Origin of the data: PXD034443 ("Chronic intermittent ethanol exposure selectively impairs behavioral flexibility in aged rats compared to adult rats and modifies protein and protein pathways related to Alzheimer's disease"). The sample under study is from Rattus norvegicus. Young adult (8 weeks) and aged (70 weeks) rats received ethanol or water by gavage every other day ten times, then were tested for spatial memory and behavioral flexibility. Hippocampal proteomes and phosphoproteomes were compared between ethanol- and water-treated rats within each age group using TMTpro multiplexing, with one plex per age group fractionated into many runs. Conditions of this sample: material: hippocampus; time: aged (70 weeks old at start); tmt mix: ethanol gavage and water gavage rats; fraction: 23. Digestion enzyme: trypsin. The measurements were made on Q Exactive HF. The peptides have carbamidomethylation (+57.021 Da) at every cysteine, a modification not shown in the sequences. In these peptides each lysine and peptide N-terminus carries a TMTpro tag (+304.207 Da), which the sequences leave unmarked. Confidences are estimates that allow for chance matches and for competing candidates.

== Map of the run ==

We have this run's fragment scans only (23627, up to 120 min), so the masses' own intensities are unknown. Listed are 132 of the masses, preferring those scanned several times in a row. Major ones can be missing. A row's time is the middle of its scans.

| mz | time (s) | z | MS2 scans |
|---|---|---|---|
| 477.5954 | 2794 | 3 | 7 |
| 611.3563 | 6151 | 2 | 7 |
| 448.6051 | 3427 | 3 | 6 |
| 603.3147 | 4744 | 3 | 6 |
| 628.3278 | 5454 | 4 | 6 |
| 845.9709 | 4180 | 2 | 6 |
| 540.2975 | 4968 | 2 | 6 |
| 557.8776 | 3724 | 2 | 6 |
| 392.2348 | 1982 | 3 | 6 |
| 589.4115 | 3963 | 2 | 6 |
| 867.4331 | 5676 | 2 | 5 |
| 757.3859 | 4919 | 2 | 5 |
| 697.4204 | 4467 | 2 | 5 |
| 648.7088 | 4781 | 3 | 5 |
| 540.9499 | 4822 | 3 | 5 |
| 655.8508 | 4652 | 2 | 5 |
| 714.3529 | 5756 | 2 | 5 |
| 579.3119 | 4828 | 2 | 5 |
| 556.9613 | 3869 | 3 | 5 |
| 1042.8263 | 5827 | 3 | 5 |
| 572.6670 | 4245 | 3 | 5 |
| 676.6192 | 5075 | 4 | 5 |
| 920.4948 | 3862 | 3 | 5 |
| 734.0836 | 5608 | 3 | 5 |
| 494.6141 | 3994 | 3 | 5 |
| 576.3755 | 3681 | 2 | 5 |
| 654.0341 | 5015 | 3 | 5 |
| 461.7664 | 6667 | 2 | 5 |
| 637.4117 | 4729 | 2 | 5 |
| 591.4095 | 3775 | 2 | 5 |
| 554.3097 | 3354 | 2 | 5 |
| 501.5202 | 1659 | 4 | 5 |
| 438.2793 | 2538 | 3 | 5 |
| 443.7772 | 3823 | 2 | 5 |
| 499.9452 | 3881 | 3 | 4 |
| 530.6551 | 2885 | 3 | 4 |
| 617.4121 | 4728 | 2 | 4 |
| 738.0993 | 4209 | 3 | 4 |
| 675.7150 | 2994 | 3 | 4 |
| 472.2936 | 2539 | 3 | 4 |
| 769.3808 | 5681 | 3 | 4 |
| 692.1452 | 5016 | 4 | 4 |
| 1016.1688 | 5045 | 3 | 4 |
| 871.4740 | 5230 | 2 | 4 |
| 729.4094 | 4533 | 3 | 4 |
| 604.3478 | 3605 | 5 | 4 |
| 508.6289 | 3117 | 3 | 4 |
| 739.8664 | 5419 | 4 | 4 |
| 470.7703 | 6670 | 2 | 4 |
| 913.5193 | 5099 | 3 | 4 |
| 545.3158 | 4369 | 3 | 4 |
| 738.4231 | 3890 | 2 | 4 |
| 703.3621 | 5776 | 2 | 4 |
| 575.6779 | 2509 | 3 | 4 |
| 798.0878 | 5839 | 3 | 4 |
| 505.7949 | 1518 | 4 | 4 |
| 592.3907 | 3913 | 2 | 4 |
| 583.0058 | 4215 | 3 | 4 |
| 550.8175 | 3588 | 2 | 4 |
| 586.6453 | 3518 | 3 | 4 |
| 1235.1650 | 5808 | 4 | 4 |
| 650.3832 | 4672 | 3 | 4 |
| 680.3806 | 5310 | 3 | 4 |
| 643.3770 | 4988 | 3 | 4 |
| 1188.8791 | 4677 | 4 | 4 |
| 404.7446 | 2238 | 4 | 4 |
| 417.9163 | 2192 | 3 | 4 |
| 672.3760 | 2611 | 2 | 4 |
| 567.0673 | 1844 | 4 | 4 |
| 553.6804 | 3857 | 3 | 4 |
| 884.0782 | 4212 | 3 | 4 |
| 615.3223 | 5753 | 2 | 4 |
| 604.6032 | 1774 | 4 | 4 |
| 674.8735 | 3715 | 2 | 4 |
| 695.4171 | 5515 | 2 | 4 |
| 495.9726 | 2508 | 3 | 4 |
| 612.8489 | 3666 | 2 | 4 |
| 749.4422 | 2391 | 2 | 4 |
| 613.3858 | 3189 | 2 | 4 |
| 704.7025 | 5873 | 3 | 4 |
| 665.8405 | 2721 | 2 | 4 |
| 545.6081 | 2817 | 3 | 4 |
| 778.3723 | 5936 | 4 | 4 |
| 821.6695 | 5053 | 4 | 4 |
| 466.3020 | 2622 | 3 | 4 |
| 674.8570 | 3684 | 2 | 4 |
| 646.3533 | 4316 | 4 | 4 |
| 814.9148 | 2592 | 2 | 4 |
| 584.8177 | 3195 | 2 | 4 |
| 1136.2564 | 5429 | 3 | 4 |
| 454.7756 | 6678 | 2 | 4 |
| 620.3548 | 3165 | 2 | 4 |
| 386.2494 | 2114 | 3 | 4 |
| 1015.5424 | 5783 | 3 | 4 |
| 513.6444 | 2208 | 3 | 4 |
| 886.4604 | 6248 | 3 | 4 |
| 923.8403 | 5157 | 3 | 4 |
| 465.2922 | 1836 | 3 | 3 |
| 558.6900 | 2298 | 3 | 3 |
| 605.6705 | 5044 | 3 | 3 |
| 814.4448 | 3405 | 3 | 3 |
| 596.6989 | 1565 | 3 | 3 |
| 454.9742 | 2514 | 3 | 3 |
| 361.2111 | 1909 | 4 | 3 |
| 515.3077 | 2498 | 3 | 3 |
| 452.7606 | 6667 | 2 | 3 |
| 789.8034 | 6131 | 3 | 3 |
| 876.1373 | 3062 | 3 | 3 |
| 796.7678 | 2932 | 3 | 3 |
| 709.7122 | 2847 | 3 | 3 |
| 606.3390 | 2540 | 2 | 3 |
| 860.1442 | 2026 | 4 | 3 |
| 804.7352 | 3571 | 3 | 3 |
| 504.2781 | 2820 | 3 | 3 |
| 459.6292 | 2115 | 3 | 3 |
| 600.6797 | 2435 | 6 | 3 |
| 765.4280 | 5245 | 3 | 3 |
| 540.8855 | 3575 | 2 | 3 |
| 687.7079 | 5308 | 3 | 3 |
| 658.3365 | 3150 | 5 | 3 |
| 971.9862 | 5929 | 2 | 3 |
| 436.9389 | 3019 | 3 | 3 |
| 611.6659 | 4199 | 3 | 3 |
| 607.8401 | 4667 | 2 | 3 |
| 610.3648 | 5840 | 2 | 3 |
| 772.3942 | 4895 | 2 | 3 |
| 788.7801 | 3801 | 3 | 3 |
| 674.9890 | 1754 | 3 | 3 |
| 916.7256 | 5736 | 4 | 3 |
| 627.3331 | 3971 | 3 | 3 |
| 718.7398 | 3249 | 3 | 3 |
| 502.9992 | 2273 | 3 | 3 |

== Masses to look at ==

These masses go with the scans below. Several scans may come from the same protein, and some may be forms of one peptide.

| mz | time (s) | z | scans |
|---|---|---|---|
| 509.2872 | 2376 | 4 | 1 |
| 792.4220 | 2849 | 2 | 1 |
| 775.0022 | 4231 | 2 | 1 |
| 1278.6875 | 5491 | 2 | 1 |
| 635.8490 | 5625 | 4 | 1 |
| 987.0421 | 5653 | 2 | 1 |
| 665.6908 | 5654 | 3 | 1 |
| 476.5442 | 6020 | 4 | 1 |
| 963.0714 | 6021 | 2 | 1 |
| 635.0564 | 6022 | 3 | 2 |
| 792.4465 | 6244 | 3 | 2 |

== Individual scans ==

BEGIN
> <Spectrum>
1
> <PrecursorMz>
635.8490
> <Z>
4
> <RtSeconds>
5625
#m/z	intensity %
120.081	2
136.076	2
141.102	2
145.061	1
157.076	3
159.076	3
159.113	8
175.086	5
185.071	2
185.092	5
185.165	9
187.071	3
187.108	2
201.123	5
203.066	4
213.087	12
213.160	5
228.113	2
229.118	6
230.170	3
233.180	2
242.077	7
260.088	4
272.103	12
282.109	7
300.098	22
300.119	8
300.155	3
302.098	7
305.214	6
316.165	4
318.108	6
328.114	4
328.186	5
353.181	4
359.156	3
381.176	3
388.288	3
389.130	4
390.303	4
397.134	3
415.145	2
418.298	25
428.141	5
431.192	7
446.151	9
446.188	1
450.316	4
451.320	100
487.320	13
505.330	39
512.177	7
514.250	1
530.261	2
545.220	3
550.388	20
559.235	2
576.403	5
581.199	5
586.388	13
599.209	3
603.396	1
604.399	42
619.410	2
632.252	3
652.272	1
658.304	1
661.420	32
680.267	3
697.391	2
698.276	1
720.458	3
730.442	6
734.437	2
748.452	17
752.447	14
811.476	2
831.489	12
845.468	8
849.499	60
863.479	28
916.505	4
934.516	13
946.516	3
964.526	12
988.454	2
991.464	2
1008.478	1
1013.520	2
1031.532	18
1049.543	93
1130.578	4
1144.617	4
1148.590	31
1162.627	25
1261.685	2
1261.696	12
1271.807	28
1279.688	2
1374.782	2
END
Interpreted peaks:
451.320	y1 +K
550.388	y2 +V
752.447	y4 +DS
849.499	y5 +P
964.526	y6 +D
1279.688	y8 +IW(ox)
418.298	b1 +I
505.330	b2 +S
604.399	b3 +V
661.420	b4 +G
748.452	b5 +S
863.479	b6 +D
934.516	b7 +A
1049.543	b8 +D
1162.627	b9 +L
1261.696	b10 +V
1374.782	b11 +I
619.410	y3-H2O
734.437	y4-H2O
831.489	y5-H2O
946.516	y6-H2O
1148.590	y7-H2O
1261.685	y8-H2O
487.320	b2-H2O
586.388	b3-H2O
730.442	b5-H2O
845.468	b6-H2O
916.505	b7-H2O
1031.532	b8-H2O
1144.617	b9-H2O
390.303	a1
576.403	a3
720.458	a5
145.061	int. GS
159.076	int. DA-CO
159.113	int. SV-CO
185.092	int. DP-CO
185.165	int. LV-CO
187.071	int. DA
187.108	int. SV
201.123	int. DL-CO
203.066	int. SD
213.087	int. DP
213.160	int. LV
229.118	int. DL
242.077	int. GSD-H2O
260.088	int. GSD
282.109	int. PDS-H2O
300.119	int. PDS
300.155	int. ADL
302.098	int. DAD
316.165	int. IW(ox)
318.108	int. W(ox)D
328.114	int. DPD
328.186	int. DLV
359.156	int. VGSD
389.130	int. SDAD
415.145	int. DPDS
431.192	int. IW(ox)D
530.261	int. VIW(ox)D
305.214	whole tag
Candidate: ISVGSDADLVIW(ox)DPDSVK
Confidence: high, 90%

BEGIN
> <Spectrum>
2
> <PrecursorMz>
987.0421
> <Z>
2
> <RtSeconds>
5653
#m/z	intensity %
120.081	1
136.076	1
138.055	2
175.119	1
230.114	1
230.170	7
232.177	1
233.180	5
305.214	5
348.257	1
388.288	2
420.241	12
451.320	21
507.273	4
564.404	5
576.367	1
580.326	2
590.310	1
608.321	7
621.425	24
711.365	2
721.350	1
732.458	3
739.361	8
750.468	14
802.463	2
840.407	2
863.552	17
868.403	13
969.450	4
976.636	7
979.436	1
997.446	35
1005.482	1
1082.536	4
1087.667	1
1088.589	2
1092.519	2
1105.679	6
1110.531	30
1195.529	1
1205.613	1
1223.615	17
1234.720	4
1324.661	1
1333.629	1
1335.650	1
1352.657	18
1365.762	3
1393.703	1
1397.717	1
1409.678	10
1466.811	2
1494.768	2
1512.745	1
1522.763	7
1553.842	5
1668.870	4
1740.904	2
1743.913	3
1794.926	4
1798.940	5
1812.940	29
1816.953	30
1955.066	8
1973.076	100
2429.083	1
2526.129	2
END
Interpreted peaks:
451.320	y1 +K
564.404	y2 +L
621.425	y3 +G
750.468	y4 +E
863.552	y5 +L
976.636	y6 +I
1105.679	y7 +E
1234.720	y8 +E
1365.762	y9 +M
1466.811	y10 +T
1553.842	y11 +S
420.241	b1 +D
507.273	b2 +S
608.321	b3 +T
739.361	b4 +M
868.403	b5 +E
997.446	b6 +E
1110.531	b7 +I
1223.615	b8 +L
1352.657	b9 +E
1409.678	b10 +G
1522.763	b11 +L
732.458	y4-H2O
1087.667	y7-H2O
590.310	b3-H2O
721.350	b4-H2O
979.436	b6-H2O
1092.519	b7-H2O
1205.613	b8-H2O
580.326	a3
711.365	a4
840.407	a5
969.450	a6
1082.536	a7
1324.661	a9
1494.768	a11
1973.076	parent
305.214	whole tag
Candidate: DSTMEEILEGLK
Confidence: very high, 99%

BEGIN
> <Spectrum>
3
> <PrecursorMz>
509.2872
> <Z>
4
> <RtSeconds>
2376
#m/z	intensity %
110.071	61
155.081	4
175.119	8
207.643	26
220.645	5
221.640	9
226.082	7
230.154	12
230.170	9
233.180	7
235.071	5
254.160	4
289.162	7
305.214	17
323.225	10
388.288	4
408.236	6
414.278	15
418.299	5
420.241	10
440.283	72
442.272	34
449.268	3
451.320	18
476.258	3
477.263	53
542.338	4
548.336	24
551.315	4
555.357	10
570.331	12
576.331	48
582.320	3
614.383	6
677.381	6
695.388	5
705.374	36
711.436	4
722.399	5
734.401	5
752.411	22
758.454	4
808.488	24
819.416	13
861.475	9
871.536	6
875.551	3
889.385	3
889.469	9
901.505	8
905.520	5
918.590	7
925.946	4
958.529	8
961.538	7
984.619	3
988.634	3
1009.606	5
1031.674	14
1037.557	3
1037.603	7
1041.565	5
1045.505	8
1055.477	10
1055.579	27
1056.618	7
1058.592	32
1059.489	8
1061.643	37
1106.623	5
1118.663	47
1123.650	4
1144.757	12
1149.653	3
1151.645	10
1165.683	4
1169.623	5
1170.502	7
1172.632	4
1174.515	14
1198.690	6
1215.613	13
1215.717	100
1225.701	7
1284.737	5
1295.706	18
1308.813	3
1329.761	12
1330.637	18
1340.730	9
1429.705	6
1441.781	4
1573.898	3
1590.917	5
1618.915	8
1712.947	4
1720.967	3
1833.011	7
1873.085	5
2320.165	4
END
Interpreted peaks:
451.320	y1 +K
614.383	y2 +Y
711.436	y3 +P
808.488	y4 +P
1061.643	y6 +PR
1118.663	y7 +G
1215.717	y8 +P
1329.761	y9 +N
420.241	b1 +D
477.263	b2 +G
576.331	b3 +V
705.374	b4 +E
819.416	b5 +N
1198.690	y8-NH3
1441.781	y10-NH3
449.268	a2
548.336	a3
677.381	a4
408.236	int. PGPR
305.214	whole tag
Candidate: DGVENPGPRPPYK
Confidence: very high, 99%

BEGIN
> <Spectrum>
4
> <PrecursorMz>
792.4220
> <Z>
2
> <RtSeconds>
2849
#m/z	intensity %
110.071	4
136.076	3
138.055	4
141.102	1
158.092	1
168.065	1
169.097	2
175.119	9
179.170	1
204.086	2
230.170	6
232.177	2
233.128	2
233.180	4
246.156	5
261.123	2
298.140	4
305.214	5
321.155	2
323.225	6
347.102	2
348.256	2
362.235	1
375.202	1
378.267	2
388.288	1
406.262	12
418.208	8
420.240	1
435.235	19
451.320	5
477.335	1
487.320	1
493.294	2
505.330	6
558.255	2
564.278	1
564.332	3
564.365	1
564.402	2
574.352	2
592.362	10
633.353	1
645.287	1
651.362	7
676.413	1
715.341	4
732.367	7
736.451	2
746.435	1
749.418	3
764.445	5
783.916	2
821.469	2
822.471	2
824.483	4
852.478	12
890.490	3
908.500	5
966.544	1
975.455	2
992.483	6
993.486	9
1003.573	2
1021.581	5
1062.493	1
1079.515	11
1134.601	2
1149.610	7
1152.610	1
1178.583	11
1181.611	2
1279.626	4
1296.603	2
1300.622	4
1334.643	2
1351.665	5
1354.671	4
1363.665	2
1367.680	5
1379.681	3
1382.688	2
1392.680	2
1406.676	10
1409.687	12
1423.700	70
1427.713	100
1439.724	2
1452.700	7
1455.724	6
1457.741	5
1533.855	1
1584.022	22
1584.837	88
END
Interpreted peaks:
175.119	y1 +R
435.235	y3 +PY
564.278	y4 +E
732.367	y6 +PA
992.483	y8 +PY
1079.515	y9 +S
1178.583	y10 +V
406.262	b1 +T
505.330	b2 +V
592.362	b3 +S
852.478	b5 +PY
1149.610	b8 +PAE
158.092	y1-NH3
321.155	y2-NH3
418.208	y3-NH3
715.341	y6-NH3
975.455	y8-NH3
1062.493	y9-NH3
487.320	b2-H2O
574.352	b3-H2O
378.267	a1
477.335	a2
564.365	a3
824.483	a5
783.916	parent-NH3^2
298.140	int. PAE
558.255	int. PYPAE
136.076	imm. Y
305.214	whole tag
Candidate: TVSPYPAEPYR
Confidence: very high, 99%

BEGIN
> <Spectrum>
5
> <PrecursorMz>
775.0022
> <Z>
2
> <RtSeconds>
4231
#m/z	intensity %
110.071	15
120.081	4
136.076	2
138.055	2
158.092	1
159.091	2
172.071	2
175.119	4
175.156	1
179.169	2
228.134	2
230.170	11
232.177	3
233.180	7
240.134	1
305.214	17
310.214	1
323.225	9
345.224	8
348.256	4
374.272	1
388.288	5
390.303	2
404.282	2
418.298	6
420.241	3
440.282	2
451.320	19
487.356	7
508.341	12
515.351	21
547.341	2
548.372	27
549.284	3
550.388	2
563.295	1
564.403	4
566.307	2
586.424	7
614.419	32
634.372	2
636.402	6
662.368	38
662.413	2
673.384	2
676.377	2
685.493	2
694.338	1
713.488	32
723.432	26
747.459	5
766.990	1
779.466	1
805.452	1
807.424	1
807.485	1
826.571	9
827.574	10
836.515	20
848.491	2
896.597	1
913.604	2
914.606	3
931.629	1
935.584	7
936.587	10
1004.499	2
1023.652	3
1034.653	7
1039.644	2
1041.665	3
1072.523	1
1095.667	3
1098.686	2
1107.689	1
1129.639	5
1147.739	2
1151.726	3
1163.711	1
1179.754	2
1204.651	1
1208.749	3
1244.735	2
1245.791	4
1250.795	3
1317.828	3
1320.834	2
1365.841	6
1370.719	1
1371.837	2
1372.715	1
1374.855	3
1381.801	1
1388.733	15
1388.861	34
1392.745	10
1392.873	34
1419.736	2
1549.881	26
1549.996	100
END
Interpreted peaks:
451.320	y1 +K
508.341	y2 +G
636.402	y3 +Q
723.432	y4 +S
836.515	y5 +I
935.584	y6 +V
1034.653	y7 +V
1147.739	y8 +L
515.351	b2 +PL
614.419	b3 +V
713.488	b4 +V
826.571	b5 +I
913.604	b6 +S
1041.665	b7 +Q
1098.686	b8 +G
1023.652	b7-H2O
374.272	a1
487.356	a2
586.424	a3
685.493	a4
305.214	whole tag
Candidate: PLVVISQGK
Confidence: very high, 99%

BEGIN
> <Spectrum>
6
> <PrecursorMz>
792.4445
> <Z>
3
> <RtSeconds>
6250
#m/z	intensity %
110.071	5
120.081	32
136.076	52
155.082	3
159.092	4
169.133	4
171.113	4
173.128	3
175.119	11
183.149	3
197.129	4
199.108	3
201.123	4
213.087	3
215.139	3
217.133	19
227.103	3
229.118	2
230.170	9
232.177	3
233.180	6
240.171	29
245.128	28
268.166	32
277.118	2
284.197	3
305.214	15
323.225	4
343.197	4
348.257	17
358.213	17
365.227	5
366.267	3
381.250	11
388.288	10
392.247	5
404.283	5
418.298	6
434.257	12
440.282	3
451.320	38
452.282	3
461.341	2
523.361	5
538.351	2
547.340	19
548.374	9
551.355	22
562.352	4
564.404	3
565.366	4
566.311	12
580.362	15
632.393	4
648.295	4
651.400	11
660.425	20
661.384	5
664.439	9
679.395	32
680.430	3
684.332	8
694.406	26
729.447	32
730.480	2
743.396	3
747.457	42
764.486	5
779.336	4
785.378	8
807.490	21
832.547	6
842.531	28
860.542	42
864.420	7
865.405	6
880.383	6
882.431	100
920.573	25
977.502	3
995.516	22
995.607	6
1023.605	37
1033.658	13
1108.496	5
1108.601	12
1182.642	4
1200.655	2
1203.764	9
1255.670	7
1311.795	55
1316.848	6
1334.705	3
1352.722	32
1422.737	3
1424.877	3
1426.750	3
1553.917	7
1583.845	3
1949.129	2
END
Interpreted peaks:
175.119	y1 +R
684.332	y6
785.378	y7 +T
882.431	y8 +P
995.516	y9 +L
1108.601	y10 +L
1255.670	y11 +F
1352.722	y12 +P
434.257	b1 +E
547.340	b2 +L
660.425	b3 +I
747.457	b4 +S
860.542	b5 +L
1023.605	b6 +Y
864.420	y8-H2O
865.405	y8-NH3
977.502	y9-H2O
1334.705	y12-H2O
729.447	b4-H2O
842.531	b5-H2O
832.547	a5
995.607	a6
171.113	int. PT-CO
173.128	int. IS-CO
199.108	int. PT
201.123	int. IS
217.133	int. PF-CO
245.128	int. PF
358.213	int. PFL
120.081	imm. F
136.076	imm. Y
305.214	whole tag
Candidate: ELISLYPFLLPTSSSFTR
Confidence: very high, 99%

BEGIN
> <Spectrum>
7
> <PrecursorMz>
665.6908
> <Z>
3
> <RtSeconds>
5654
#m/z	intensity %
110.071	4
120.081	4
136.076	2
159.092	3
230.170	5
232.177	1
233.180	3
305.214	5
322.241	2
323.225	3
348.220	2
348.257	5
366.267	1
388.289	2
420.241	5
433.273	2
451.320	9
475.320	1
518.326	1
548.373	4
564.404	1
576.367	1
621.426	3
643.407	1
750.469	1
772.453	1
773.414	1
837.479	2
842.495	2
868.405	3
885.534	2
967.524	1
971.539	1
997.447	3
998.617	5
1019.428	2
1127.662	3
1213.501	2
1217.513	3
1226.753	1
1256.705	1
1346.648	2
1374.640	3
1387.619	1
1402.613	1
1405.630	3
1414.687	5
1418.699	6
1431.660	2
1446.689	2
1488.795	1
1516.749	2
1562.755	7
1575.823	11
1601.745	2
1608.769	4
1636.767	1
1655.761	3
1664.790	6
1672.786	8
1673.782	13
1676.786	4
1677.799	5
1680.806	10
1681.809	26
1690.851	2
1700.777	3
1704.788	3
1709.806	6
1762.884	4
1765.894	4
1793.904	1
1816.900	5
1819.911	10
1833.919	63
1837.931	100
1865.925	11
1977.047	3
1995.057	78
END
Interpreted peaks:
451.320	y1 +K
564.404	y2 +L
621.426	y3 +G
772.453	y4 +E(na)
885.534	y5 +L
998.617	y6 +I
1127.662	y7 +E
1256.705	y8 +E
1488.795	y10 +TM
1575.823	y11 +S
420.241	b1 +D
868.405	b5
997.447	b6 +E
1374.640	b9 +ILE(na)
1431.660	b10 +G
1346.648	a9
1995.057	parent
305.214	whole tag
Candidate: DSTMEEILEGLK with a sodium ion in place of a proton (+21.982 Da) (unlocalised)
Confidence: low, 40%

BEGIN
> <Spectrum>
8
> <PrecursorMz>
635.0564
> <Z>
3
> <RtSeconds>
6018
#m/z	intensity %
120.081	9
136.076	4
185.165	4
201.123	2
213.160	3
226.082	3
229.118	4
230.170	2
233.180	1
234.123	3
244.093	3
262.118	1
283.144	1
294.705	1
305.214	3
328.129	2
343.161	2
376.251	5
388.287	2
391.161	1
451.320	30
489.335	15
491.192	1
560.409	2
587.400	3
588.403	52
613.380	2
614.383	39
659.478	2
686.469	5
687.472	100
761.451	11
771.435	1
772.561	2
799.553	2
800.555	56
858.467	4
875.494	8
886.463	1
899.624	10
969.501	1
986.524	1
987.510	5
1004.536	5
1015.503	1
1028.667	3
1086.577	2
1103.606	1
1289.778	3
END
Interpreted peaks:
451.320	y1 +K
614.383	y2 +Y
761.451	y3 +F
875.494	y4 +N
1004.536	y5 +E
1103.606	y6 +V
376.251	b1 +A
489.335	b2 +L
588.403	b3 +V
687.472	b4 +V
800.555	b5 +L
899.624	b6 +V
1028.667	b7 +E
1289.778	b9 +NF
858.467	y4-NH3
986.524	y5-H2O
987.510	y5-NH3
1086.577	y6-NH3
560.409	a3
659.478	a4
772.561	a5
185.165	int. LV-CO
201.123	int. VE-CO
213.160	int. LV
226.082	int. EN-H2O
229.118	int. VE
234.123	int. NF-CO
244.093	int. EN
262.118	int. NF
343.161	int. VEN
391.161	int. ENF
120.081	imm. F
136.076	imm. Y
305.214	whole tag
Candidate: ALVVLVENFYK
Confidence: very high, 99%

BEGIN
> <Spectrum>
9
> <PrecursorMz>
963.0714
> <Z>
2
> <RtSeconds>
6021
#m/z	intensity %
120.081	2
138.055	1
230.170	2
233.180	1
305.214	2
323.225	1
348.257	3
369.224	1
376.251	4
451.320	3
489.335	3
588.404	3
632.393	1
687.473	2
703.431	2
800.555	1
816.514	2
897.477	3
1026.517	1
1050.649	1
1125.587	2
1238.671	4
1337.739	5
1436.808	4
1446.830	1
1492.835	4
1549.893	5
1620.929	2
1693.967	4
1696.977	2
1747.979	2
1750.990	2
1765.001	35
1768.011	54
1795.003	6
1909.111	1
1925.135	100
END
Against scan 8, this peptide measures about 21.98 Da heavier. The peaks in common include scan 8's b1, b2, b3, b4, b5 and y1. Moved by the same mass: that scan's b7 to 1050.649, y5 to 1026.517, y6 to 1125.587.
Interpreted peaks:
451.320	y1 +K
1026.517	y5
1125.587	y6 +V
1238.671	y7 +L
1337.739	y8 +V
1436.808	y9 +V
1549.893	y10 +L
376.251	b1 +A
489.335	b2 +L
588.404	b3 +V
687.473	b4 +V
800.555	b5 +L
1050.649	b7 +VE(na)
348.257	a1
1925.135	parent
120.081	imm. F
305.214	whole tag
Candidate: ALVVLVENFYK and a sodium ion in place of a proton (+21.982 Da), position not fixed by the fragments
Confidence: high, 90%

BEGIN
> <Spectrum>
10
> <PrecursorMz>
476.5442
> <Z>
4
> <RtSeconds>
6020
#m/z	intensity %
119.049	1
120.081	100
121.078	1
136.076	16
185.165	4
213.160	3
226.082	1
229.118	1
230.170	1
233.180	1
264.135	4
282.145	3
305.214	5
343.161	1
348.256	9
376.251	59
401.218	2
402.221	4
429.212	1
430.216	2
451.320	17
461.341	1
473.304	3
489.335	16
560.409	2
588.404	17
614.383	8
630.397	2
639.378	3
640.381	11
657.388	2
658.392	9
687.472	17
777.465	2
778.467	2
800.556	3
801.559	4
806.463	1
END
The same neutral mass as scan 8, at another charge and at about the same time. The peaks in common include that scan's b1, b2, b3, b4, b5, y1 and y2.
Interpreted peaks:
451.320	y1 +K
614.383	y2 +Y
376.251	b1 +A
489.335	b2 +L
588.404	b3 +V
687.472	b4 +V
800.556	b5 +L
348.256	a1
461.341	a2
560.409	a3
185.165	int. LV-CO
213.160	int. LV
229.118	int. VE
343.161	int. VEN
120.081	imm. F
136.076	imm. Y
305.214	whole tag
Candidate: ALVVLVENFYK
Confidence: very high, 99%

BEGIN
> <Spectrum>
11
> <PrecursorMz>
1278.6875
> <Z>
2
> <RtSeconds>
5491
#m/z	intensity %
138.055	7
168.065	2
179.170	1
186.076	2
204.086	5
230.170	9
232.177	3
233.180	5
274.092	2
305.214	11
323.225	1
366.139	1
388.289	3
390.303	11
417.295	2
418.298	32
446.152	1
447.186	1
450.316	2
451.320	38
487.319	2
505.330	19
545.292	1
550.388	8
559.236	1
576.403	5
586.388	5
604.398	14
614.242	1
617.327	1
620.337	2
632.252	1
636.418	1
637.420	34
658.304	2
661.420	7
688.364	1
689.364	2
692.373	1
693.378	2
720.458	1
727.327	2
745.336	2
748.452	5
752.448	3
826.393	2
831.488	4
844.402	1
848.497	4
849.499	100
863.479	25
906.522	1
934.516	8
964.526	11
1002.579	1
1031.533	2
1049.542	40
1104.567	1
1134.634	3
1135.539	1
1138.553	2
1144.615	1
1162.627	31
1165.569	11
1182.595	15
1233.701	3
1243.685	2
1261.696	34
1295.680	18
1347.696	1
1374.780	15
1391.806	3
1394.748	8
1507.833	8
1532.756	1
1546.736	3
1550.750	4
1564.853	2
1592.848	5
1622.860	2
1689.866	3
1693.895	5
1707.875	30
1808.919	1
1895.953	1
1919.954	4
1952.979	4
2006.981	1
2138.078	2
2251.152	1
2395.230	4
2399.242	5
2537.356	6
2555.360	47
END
Compared with scan 1, the neutral mass is about 15.99 Da heavier. Shared peaks include scan 1's b9, b10, b11, y1, y2, y4, y5 and y6. Moved by the same mass: scan 1's y8 to 1295.680.
Interpreted peaks:
451.320	y1 +K
550.388	y2 +V
637.420	y3 +S
752.448	y4 +D
849.499	y5 +P
964.526	y6 +D
1182.595	y7 +W(diox)
1295.680	y8 +I
1394.748	y9 +V
1507.833	y10 +L
1622.860	y11 +D
1693.895	y12 +A
1808.919	y13 +D
1895.953	y14 +S
1952.979	y15 +G
418.298	b1 +I
505.330	b2 +S
604.398	b3 +V
661.420	b4 +G
748.452	b5 +S
863.479	b6 +D
934.516	b7 +A
1049.542	b8 +D
1162.627	b9 +L
1261.696	b10 +V
1374.780	b11 +I
1592.848	b12 +W(diox)
1707.875	b13 +D
1919.954	b15 +PD
2006.981	b16 +S
831.488	y5-H2O
1165.569	y7-NH3
689.364	y9-NH3^2
487.319	b2-H2O
586.388	b3-H2O
1031.533	b8-H2O
1144.615	b9-H2O
1243.685	b10-H2O
1689.866	b13-H2O
390.303	a1
576.403	a3
720.458	a5
906.522	a7
1134.634	a9
1233.701	a10
1564.853	a12
447.186	int. IW(diox)D
305.214	whole tag
Candidate: ISVGSDADLVIW(diox)DPDSVK
Confidence: high, 90%

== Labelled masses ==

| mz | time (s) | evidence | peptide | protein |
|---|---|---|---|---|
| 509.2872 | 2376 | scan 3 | DGVENPGPRPPYK | Begain |
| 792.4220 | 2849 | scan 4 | TVSPYPAEPYR | Begain |
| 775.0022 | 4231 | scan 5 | PLVVISQGK | Dpysl2 (or a close relative) |
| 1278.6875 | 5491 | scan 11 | ISVGSDADLVIW(diox)DPDSVK | Dpysl2 |
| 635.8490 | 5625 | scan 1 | ISVGSDADLVIW(ox)DPDSVK | Dpysl2 |
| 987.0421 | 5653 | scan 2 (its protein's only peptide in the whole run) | DSTMEEILEGLK | a variant or close relative of Serpina3k (rests on one peptide) |
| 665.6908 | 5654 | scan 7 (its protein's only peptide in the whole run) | DSTMEEILEGLK plus a sodium ion in place of a proton (+21.982 Da), site not determined (only a guess) | a variant or close relative of Serpina3k, if the peptide is right (rests on one peptide) |
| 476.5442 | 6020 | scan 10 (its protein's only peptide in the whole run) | ALVVLVENFYK | S100a16 (rests on one peptide) |
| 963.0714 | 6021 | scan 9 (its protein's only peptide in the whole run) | ALVVLVENFYK with a sodium ion in place of a proton (+21.982 Da); the site is not settled | S100a16 (rests on one peptide) |
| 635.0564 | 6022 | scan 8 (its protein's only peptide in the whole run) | ALVVLVENFYK | S100a16 (rests on one peptide) |
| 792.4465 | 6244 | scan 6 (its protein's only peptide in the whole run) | ELISLYPFLLPTSSSFTR | Tgfbrap1 (rests on one peptide) |

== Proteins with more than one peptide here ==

- Scans 1, 5 and 11: 2 peptides of Dihydropyrimidinase-related protein 2 (Dpysl2, P47942). These scans cover residues 401-418 and 443-451 of its 572 residues. 1 of the peptides could also come from a close relative.
- Scans 3 and 4: 2 peptides of Brain-enriched guanylate kinase-associated protein (Begain, O88881). These scans cover residues 230-242 and 389-399 of its 611 residues.